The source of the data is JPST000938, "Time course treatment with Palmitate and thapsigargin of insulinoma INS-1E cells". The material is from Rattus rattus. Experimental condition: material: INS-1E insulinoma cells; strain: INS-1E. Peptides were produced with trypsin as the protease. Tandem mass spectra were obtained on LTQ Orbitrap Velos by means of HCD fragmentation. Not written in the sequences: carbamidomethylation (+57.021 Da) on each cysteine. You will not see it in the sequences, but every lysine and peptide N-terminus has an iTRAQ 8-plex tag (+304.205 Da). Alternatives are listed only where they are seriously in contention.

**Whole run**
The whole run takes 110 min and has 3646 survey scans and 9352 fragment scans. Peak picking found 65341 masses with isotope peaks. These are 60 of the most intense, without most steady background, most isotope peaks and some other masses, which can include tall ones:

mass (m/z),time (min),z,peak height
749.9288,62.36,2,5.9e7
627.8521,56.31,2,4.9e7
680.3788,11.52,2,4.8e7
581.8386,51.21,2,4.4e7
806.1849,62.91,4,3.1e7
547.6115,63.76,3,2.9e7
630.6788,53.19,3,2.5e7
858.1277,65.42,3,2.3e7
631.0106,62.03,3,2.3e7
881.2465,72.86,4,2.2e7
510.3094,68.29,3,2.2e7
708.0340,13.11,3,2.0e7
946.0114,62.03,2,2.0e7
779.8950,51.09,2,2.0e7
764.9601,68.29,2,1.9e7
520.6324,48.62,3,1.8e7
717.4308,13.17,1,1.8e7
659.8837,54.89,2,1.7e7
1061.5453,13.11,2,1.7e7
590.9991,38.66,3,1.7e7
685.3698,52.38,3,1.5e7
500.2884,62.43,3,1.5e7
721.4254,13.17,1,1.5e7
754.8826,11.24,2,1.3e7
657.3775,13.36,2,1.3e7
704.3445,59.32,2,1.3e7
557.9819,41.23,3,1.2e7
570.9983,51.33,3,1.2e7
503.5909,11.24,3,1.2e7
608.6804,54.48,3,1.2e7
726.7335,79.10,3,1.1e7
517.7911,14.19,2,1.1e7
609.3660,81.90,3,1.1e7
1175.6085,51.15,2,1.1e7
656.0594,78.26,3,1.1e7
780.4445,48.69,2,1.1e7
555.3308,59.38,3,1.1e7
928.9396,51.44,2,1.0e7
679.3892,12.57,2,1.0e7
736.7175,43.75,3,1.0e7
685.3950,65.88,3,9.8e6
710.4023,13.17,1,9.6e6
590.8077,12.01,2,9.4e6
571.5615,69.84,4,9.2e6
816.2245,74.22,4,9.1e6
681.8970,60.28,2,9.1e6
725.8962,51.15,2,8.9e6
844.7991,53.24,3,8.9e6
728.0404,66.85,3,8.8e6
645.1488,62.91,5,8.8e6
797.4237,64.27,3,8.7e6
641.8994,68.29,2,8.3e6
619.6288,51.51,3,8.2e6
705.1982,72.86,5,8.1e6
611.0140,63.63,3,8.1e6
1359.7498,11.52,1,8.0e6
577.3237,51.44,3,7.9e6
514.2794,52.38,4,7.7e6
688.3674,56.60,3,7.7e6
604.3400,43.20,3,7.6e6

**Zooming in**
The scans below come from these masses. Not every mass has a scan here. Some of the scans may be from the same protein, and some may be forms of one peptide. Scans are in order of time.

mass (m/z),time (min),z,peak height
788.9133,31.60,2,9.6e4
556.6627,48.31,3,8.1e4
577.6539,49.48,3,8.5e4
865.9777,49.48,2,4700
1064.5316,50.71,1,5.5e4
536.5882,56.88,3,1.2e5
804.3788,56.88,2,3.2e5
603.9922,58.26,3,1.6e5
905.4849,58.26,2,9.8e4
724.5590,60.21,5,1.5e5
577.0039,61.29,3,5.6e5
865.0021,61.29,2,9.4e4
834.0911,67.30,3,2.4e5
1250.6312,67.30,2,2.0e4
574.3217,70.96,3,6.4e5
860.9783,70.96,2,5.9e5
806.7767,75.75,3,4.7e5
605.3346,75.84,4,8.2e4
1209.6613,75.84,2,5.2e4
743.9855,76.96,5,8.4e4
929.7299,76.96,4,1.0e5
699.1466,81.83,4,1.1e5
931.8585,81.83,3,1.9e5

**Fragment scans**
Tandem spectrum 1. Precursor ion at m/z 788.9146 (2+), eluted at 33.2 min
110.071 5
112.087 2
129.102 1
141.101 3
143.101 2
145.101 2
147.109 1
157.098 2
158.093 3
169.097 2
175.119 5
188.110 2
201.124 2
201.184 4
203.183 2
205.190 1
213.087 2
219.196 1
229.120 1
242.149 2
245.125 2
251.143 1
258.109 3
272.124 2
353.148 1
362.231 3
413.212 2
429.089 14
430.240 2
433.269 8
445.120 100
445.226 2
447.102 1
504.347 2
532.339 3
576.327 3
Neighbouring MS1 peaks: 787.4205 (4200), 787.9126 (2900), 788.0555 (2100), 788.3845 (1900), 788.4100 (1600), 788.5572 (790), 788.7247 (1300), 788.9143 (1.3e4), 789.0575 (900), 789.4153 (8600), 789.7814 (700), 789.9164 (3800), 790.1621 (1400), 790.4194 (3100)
Rank 1: no peptide assigned

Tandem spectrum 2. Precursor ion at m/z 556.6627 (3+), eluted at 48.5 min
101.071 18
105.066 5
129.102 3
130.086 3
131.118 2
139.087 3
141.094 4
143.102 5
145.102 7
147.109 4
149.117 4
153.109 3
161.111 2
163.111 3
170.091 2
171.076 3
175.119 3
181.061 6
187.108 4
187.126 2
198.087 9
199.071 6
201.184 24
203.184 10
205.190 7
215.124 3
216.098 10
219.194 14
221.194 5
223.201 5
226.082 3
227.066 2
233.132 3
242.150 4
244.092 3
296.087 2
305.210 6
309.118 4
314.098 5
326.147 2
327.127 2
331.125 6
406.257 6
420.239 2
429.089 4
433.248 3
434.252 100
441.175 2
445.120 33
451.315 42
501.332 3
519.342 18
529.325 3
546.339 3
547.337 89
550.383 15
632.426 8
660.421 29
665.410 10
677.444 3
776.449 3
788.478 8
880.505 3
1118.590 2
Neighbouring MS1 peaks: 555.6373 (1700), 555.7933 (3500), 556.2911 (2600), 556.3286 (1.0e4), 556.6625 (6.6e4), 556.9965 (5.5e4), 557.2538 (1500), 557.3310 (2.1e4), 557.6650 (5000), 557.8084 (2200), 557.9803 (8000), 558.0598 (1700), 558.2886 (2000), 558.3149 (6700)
Rank 1: ELLQSQDVK
Reliability: 0.99
Assigned peaks: y1 +K = 451.315 | y2 +V = 550.383 | y3 +D = 665.410 | y5 +SQ = 880.505 | b1 +E = 434.252 | b2 +L = 547.337 | b3 +L = 660.421 | b4 +Q = 788.478 | b7 +SQD = 1118.590 | b2-H2O = 529.325 | a1 = 406.257 | a2 = 519.342 | a3 = 632.426 | internal-QS-H2O = 198.087 | internal-QS = 216.098 | internal-LQ = 242.150 | internal-QD = 244.092 | internal-SQD = 331.125 | immonium Q = 101.071 | tag ion = 305.210

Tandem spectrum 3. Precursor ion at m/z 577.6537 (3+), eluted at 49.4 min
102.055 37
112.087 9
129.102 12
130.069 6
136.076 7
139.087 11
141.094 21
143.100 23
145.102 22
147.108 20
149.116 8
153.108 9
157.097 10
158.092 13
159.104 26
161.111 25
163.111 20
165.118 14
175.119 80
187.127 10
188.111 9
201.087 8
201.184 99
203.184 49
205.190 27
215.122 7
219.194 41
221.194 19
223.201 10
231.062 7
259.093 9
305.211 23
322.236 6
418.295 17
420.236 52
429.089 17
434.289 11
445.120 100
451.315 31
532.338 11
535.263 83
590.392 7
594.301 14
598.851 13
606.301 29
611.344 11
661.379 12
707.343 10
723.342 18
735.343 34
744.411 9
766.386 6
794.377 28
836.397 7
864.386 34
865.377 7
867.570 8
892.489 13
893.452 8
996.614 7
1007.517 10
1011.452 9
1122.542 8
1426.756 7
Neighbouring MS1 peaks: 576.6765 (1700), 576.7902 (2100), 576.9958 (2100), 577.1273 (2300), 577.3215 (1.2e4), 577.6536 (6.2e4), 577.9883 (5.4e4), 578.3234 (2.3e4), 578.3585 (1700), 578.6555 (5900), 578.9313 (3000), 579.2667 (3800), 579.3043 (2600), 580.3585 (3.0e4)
Rank 1: DDAEEFLKR
Reliability: 0.99
Assigned peaks: y1 +R = 175.119 | y4 +FLK = 867.570 | y4++ = 434.289 | y5 +E = 996.614 | y7++ +AE = 598.851 | b1 +D = 420.236 | b2 +D = 535.263 | b3 +A = 606.301 | b4 +E = 735.343 | b5 +E = 864.386 | b6 +F = 1011.452 | y1-NH3 = 158.092 | y2-NH3 = 590.392 | a4 = 707.343 | a5 = 836.397 | immonium E = 102.055 | immonium R-NH3 = 112.087 | tag ion = 305.211 | b5 isotope = 865.377

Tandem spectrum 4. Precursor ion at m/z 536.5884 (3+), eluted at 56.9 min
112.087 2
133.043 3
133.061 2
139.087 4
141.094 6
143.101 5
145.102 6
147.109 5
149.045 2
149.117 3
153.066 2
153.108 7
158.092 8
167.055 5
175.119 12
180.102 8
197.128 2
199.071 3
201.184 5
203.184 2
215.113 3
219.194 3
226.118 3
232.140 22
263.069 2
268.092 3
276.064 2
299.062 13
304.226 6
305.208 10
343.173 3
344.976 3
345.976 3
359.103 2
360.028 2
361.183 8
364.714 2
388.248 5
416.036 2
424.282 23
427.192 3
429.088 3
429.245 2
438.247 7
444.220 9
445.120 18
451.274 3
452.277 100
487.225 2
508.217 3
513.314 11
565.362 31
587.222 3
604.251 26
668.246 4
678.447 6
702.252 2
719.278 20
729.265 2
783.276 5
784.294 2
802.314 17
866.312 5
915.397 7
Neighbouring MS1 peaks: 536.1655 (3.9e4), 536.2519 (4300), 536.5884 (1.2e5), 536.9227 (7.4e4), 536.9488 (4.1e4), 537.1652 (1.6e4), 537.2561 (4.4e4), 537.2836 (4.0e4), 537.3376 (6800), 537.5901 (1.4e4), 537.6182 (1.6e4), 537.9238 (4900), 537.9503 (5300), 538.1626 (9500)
Rank 1: FILM[+15.9949]DCM[+15.9949]EGR
Reliability: 0.99
Assigned peaks: y1 +R = 175.119 | y2 +G = 232.140 | y3 +E = 361.183 | y4 +M[+15.9949] = 508.217 | y5 +C = 668.246 | y6 +D = 783.276 | b1 +F = 452.277 | b2 +I = 565.362 | b3 +L = 678.447 | y1-NH3 = 158.092 | y2-NH3 = 215.113 | y3-H2O = 343.173 | y4-CH4SO = 444.220 | y5-CH4SO = 604.251 | y6-CH4SO = 719.278 | y7-CH4SO = 866.312 | a1 = 424.282 | internal-M[+15.9949]D = 263.069 | internal-DC = 276.064 | immonium R-NH3 = 112.087 | immonium C(cam) = 133.043 | tag ion = 305.208

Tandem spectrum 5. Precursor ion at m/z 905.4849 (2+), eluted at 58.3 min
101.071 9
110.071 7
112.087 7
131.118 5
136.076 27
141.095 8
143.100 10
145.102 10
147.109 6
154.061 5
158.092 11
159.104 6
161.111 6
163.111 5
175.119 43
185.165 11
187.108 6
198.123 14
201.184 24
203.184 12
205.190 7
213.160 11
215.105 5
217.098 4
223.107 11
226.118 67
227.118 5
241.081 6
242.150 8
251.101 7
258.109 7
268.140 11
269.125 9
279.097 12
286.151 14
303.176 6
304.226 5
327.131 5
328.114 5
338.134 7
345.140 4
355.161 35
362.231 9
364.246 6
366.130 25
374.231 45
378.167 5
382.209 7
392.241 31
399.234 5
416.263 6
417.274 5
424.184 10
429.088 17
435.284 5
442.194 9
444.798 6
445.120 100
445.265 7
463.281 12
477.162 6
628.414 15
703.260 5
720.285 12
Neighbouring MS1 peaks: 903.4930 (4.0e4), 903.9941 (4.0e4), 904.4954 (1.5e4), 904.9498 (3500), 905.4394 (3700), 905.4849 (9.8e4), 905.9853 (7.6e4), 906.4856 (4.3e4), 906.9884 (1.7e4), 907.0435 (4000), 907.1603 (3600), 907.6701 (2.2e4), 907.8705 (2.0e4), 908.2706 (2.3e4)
Rank 1: SAPQESYDVILQR
Reliability: 0.99
Assigned peaks: y1 +R = 175.119 | y2 +Q = 303.176 | y3 +L = 416.263 | y5 +VI = 628.414 | b1 +S = 392.241 | b2 +A = 463.281 | y1-NH3 = 158.092 | y2-NH3 = 286.151 | y3-NH3 = 399.234 | b2-H2O = 445.265 | a1 = 364.246 | a2 = 435.284 | internal-QES-H2O = 327.131 | internal-QES = 345.140 | internal-PQE = 355.161 | internal-SYD = 366.130 | internal-YDV = 378.167 | internal-PQES = 442.194 | internal-PQESYD = 720.285 | immonium Q = 101.071 | immonium R-NH3 = 112.087 | immonium Y = 136.076

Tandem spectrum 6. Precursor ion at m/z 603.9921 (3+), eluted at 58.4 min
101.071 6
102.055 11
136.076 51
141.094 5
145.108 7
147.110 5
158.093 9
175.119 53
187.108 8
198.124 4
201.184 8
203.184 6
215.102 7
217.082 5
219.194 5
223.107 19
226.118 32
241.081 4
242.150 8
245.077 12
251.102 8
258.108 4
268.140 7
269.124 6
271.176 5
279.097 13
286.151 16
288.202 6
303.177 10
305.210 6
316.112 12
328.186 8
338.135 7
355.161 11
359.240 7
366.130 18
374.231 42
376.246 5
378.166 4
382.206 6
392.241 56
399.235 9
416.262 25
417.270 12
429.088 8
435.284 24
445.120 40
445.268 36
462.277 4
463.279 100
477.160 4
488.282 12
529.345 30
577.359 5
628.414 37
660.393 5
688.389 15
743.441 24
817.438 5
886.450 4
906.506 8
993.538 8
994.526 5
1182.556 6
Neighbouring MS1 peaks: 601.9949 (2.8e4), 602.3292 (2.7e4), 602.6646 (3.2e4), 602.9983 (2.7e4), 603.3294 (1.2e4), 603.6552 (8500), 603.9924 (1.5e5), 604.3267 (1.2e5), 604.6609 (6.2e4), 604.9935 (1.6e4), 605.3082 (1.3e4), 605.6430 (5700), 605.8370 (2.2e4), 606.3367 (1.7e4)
Same neutral mass as scan 5, in a different charge state and at about the same time. The peaks in common include that scan's b1, b2, y1, y2, y3 and y5.
Rank 1: SAPQESYDVILQR
Reliability: 0.99
Assigned peaks: y1 +R = 175.119 | y2 +Q = 303.177 | y3 +L = 416.262 | y4 +I = 529.345 | y5 +V = 628.414 | y6 +D = 743.441 | y7 +Y = 906.506 | y8 +S = 993.538 | b1 +S = 392.241 | b2 +A = 463.279 | b4 +PQ = 688.389 | b5 +E = 817.438 | b8 +SYD = 1182.556 | y1-NH3 = 158.093 | y2-NH3 = 286.151 | y3-NH3 = 399.235 | b2-H2O = 445.268 | b6-H2O = 886.450 | a2 = 435.284 | a4 = 660.393 | internal-DV-CO = 187.108 | internal-PQ-CO = 198.124 | internal-DV = 215.102 | internal-ES = 217.082 | internal-SY-CO = 223.107 | internal-PQ = 226.118 | internal-LQ = 242.150 | internal-SY = 251.102 | internal-QE = 258.108 | internal-YD = 279.097 | internal-DVI = 328.186 | internal-PQE = 355.161 | internal-SYD = 366.130 | internal-YDV = 378.166 | immonium Q = 101.071 | immonium E = 102.055 | immonium Y = 136.076 | tag ion = 305.210 | y3 isotope = 417.270 | y8 isotope = 994.526

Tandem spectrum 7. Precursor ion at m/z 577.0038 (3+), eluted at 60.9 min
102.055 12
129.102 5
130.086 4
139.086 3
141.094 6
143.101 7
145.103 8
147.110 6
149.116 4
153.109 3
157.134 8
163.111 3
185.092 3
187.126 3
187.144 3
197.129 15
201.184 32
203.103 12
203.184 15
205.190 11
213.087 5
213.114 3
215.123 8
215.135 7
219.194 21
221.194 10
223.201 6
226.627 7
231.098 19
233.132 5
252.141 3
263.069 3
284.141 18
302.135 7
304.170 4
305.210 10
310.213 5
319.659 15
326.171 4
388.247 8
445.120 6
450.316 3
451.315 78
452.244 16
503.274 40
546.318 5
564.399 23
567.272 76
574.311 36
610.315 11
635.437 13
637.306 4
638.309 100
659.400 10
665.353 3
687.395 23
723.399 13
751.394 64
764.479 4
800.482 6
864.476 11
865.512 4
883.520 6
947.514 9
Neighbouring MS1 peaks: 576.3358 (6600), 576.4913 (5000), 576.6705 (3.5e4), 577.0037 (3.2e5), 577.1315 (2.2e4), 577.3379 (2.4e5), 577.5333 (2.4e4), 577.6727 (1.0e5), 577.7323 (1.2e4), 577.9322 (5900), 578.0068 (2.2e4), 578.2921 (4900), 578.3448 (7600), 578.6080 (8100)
Rank 1: M[+15.9949]DAILTEAIK
Reliability: 0.99
Assigned peaks: y1 +K = 451.315 | y2 +I = 564.399 | y3 +A = 635.437 | y4 +E = 764.479 | y8+++ = 388.247 | b1 +M[+15.9949] = 452.244 | b2 +D = 567.272 | b3 +A = 638.309 | b4 +I = 751.394 | b5 +L = 864.476 | b2-CH4SO = 503.274 | b3-CH4SO = 574.311 | b4-CH4SO = 687.395 | b5-CH4SO = 800.482 | b6-H2O = 947.514 | a3 = 610.315 | a4 = 723.399 | internal-LT-CO = 187.144 | internal-LT-H2O = 197.129 | internal-TE-CO = 203.103 | internal-TE-H2O = 213.087 | internal-LT = 215.135 | internal-TE = 231.098 | internal-TEA = 302.135 | immonium E = 102.055 | tag ion = 305.210

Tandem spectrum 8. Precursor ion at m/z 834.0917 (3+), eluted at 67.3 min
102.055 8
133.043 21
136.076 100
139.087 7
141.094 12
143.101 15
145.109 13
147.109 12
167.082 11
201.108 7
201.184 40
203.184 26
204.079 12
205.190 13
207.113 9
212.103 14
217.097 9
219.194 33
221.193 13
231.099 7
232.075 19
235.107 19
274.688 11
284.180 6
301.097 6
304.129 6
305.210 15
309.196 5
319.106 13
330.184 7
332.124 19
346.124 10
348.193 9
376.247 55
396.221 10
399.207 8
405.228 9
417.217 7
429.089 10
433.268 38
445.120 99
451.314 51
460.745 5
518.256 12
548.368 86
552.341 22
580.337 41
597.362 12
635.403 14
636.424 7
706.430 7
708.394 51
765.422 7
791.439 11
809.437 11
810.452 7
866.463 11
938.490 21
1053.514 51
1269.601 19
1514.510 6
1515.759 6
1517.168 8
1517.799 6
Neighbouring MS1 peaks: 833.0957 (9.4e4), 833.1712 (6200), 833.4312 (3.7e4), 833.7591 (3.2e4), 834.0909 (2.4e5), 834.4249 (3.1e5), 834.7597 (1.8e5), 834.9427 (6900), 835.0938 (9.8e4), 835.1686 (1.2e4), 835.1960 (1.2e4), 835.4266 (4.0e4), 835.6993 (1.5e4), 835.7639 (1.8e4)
Rank 1: AGFQTEDFSLYACASPK
Reliability: 0.99
Assigned peaks: y1 +K = 451.314 | y2 +P = 548.368 | y2++ = 274.688 | y3 +S = 635.403 | y4 +A = 706.430 | y5 +C = 866.463 | b1 +A = 376.247 | b2 +G = 433.268 | b3 +F = 580.337 | b4 +Q = 708.394 | b5 +T = 809.437 | b6 +E = 938.490 | b7 +D = 1053.514 | y3-H2O++ = 309.196 | y6-NH3++ = 460.745 | b5-H2O = 791.439 | b9-H2O = 1269.601 | a3 = 552.341 | internal-AC-CO = 204.079 | internal-FS-CO = 207.113 | internal-FS-H2O = 217.097 | internal-TE = 231.099 | internal-AC = 232.075 | internal-FS = 235.107 | internal-CAS-H2O = 301.097 | internal-CAS = 319.106 | internal-FSL-H2O = 330.184 | internal-TED = 346.124 | internal-FSL = 348.193 | immonium E = 102.055 | immonium C(cam) = 133.043 | immonium Y = 136.076 | tag ion = 305.210 | b5 isotope = 810.452

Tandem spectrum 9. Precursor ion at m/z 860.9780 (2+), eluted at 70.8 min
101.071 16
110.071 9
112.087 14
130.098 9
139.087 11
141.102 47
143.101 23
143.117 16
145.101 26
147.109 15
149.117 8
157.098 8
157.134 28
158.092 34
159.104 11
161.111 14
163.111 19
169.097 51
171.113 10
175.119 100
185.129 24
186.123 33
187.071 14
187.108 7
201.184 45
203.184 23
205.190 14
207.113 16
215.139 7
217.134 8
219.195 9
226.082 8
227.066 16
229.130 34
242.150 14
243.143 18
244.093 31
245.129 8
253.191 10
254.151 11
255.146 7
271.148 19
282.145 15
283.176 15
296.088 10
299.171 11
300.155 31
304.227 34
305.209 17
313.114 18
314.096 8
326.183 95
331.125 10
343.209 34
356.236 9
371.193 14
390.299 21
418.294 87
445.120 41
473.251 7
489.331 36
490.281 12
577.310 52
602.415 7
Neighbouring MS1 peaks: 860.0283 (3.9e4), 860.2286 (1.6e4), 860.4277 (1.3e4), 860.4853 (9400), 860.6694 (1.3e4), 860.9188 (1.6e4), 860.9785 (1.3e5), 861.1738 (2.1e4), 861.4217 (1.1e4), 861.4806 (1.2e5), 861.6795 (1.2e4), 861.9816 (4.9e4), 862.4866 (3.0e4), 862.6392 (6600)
Rank 1: LAIEGLQDSFPAR
Reliability: 0.99
Assigned peaks: y1 +R = 175.119 | y3 +PA = 343.209 | y4 +F = 490.281 | y5 +S = 577.310 | b1 +L = 418.294 | b2 +A = 489.331 | b3 +I = 602.415 | y1-NH3 = 158.092 | y2-NH3 = 229.130 | y3-NH3 = 326.183 | y4-NH3 = 473.251 | a1 = 390.299 | internal-IEG-H2O = 282.145 | internal-GLQ = 299.171 | internal-IEG = 300.155 | internal-QDS-H2O = 313.114 | internal-QDS = 331.125 | internal-AIEG = 371.193 | immonium Q = 101.071 | immonium R-NH3 = 112.087 | tag ion = 305.209

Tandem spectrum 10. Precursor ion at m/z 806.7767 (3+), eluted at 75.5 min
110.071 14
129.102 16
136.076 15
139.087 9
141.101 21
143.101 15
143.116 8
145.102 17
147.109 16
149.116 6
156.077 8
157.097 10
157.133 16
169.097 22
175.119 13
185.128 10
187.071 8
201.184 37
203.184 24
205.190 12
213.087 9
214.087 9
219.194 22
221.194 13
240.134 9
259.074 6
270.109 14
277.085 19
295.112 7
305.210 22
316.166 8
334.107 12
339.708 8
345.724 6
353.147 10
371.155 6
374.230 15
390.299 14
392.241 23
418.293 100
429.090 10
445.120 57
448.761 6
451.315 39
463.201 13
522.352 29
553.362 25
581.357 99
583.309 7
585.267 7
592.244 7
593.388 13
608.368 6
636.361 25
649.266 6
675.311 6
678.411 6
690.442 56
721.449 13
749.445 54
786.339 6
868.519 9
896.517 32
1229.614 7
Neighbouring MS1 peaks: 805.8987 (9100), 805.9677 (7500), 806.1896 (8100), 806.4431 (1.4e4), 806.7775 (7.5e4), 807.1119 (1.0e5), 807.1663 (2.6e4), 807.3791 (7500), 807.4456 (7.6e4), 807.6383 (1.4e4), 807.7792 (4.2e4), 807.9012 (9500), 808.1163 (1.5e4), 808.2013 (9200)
Rank 1: LYPAFM[+15.9949]EGIALSDPAAK
Reliability: 0.99
Assigned peaks: y1 +K = 451.315 | y2 +A = 522.352 | y3 +A = 593.388 | y4 +P = 690.442 | y4++ = 345.724 | b1 +L = 418.293 | b2 +Y = 581.357 | b3 +P = 678.411 | b4 +A = 749.445 | b5 +F = 896.517 | b8 +M[+15.9949]EG = 1229.614 | a1 = 390.299 | a2 = 553.362 | a4 = 721.449 | a5 = 868.519 | internal-PA-CO = 141.101 | internal-IA-CO = 157.133 | internal-PA = 169.097 | internal-IA = 185.128 | internal-EG = 187.071 | internal-DP = 213.087 | internal-PAA = 240.134 | internal-M[+15.9949]E-H2O = 259.074 | internal-M[+15.9949]E = 277.085 | internal-FM[+15.9949] = 295.112 | internal-PAF = 316.166 | internal-M[+15.9949]EG = 334.107 | internal-SDPA = 371.155 | internal-PAFM[+15.9949] = 463.201 | internal-PAFM[+15.9949]E = 592.244 | internal-PAFM[+15.9949]EG = 649.266 | immonium Y = 136.076 | tag ion = 305.210

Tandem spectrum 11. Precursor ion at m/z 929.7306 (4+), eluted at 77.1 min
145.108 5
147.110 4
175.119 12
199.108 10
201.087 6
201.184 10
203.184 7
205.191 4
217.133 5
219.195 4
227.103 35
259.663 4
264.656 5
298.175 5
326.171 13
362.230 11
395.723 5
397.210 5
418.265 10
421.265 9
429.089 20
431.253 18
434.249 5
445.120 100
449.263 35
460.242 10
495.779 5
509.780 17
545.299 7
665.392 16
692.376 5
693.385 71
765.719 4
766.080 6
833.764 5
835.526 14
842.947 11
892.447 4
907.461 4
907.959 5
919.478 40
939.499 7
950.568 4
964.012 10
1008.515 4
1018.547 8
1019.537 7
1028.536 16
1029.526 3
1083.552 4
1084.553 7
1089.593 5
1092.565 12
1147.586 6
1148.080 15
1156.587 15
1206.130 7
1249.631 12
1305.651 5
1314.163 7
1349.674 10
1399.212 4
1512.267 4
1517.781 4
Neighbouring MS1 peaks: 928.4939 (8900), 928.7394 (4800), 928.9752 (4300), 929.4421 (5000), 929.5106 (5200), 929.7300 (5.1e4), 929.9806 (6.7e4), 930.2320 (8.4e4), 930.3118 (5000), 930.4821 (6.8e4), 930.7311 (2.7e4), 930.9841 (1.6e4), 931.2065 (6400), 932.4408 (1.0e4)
Rank 1: GSPFPEVAESVQQELESYRAQEDEVKR
Reliability: 0.99
Assigned peaks: y1 +R = 175.119 | y4 +EVK = 835.526 | y4++ = 418.265 | y5 +D = 950.568 | y11++ = 842.947 | y12++ +E = 907.461 | y13++ +L = 964.012 | y14++ +E = 1028.536 | y15++ +Q = 1092.565 | y16++ +Q = 1156.587 | y17++ +V = 1206.130 | y18++ +S = 1249.631 | y19++ +E = 1314.163 | y20++ +A = 1349.674 | y21++ +V = 1399.212 | y23++ +PE = 1512.267 | y23+++ = 1008.515 | b1 +G = 362.230 | b2 +S = 449.263 | b4 +PF = 693.385 | b6 +PE = 919.478 | b7 +V = 1018.547 | b8 +A = 1089.593 | b10 +ES = 1305.651 | y14-H2O++ = 1019.537 | y15-H2O++ = 1083.552 | y16-H2O++ = 1147.586 | y16-NH3++ = 1148.080 | b2-H2O = 431.253 | a2 = 421.265 | a4 = 665.392 | internal-PE-CO = 199.108 | internal-AE = 201.087 | internal-PE = 227.103 | internal-PEV = 326.171 | internal-PEVA = 397.210 | y12++ isotope = 907.959

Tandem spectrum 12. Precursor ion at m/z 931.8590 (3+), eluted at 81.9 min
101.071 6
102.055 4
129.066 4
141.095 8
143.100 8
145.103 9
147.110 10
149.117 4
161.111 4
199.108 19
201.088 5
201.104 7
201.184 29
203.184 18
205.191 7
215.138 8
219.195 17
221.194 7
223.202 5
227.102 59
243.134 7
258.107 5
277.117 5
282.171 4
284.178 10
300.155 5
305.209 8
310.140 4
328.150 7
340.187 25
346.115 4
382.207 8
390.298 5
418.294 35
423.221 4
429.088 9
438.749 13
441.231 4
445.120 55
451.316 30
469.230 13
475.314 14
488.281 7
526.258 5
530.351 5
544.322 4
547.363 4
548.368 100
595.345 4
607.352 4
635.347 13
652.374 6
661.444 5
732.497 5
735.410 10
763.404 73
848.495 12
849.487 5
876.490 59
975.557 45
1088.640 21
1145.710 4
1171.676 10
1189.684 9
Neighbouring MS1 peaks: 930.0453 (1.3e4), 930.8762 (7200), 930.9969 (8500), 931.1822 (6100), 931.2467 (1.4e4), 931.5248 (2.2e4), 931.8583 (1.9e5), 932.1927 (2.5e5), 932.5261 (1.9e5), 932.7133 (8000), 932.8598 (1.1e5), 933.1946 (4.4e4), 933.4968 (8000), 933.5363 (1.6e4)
Rank 1: LGCQIVLTPELEGAEFALPK
Reliability: 0.99
Assigned peaks: y1 +K = 451.316 | y2 +P = 548.368 | y3 +L = 661.444 | y4 +A = 732.497 | b1 +L = 418.294 | b2 +G = 475.314 | b3 +C = 635.347 | b4 +Q = 763.404 | b5 +I = 876.490 | b6 +V = 975.557 | b7 +L = 1088.640 | b8 +T = 1189.684 | y2-H2O = 530.351 | b8-H2O = 1171.676 | a1 = 390.298 | a3 = 607.352 | a4 = 735.410 | a5 = 848.495 | internal-GA = 129.066 | internal-TP = 199.108 | internal-AE = 201.088 | internal-LT = 215.138 | internal-PE = 227.102 | internal-EL = 243.134 | internal-EGA = 258.107 | internal-EF = 277.117 | internal-LEG = 300.155 | internal-TPE-H2O = 310.140 | internal-TPE = 328.150 | internal-PEL = 340.187 | internal-GCQ = 346.115 | internal-LTPE = 441.231 | internal-PELE = 469.230 | immonium Q = 101.071 | immonium E = 102.055 | tag ion = 305.209 | a5 isotope = 849.487

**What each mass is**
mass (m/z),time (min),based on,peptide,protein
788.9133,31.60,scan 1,unknown,-
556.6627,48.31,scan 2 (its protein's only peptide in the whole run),ELLQSQDVK,Ctif (rests on one peptide)
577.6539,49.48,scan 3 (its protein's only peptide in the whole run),DDAEEFLKR,Kntc1 (rests on one peptide)
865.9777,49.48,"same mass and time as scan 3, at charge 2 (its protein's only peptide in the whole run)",DDAEEFLKR,Kntc1 (rests on one peptide)
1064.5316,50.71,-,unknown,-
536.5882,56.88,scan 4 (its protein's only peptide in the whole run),FILM[+15.9949]DCM[+15.9949]EGR,Lamtor2 (rests on one peptide)
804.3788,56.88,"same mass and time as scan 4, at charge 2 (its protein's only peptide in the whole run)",FILM[+15.9949]DCM[+15.9949]EGR,Lamtor2 (rests on one peptide)
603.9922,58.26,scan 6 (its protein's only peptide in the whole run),SAPQESYDVILQR,Magi3 (rests on one peptide)
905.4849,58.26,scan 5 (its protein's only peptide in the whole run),SAPQESYDVILQR,Magi3 (rests on one peptide)
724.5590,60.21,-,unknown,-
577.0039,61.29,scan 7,M[+15.9949]DAILTEAIK,Hp1bp3
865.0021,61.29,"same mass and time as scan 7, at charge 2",M[+15.9949]DAILTEAIK,Hp1bp3
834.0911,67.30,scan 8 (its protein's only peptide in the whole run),AGFQTEDFSLYACASPK,Braf (rests on one peptide)
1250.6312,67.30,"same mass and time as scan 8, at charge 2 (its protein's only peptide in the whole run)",AGFQTEDFSLYACASPK,Braf (rests on one peptide)
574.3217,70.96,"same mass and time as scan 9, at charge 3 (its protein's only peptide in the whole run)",LAIEGLQDSFPAR,Clvs1 (or a close relative) (rests on one peptide)
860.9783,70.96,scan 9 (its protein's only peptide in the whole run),LAIEGLQDSFPAR,Clvs1 (or a close relative) (rests on one peptide)
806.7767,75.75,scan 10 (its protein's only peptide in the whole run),LYPAFM[+15.9949]EGIALSDPAAK,Abr (rests on one peptide)
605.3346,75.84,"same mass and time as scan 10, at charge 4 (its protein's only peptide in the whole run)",LYPAFM[+15.9949]EGIALSDPAAK,Abr (rests on one peptide)
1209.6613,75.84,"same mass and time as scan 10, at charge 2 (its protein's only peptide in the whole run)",LYPAFM[+15.9949]EGIALSDPAAK,Abr (rests on one peptide)
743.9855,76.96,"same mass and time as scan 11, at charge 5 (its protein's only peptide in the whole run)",GSPFPEVAESVQQELESYRAQEDEVKR,Scfd1 (rests on one peptide)
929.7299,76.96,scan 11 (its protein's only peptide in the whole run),GSPFPEVAESVQQELESYRAQEDEVKR,Scfd1 (rests on one peptide)
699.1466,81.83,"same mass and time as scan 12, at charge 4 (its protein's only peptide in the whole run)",LGCQIVLTPELEGAEFALPK,Fdx2 (rests on one peptide)
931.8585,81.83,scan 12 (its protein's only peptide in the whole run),LGCQIVLTPELEGAEFALPK,Fdx2 (rests on one peptide)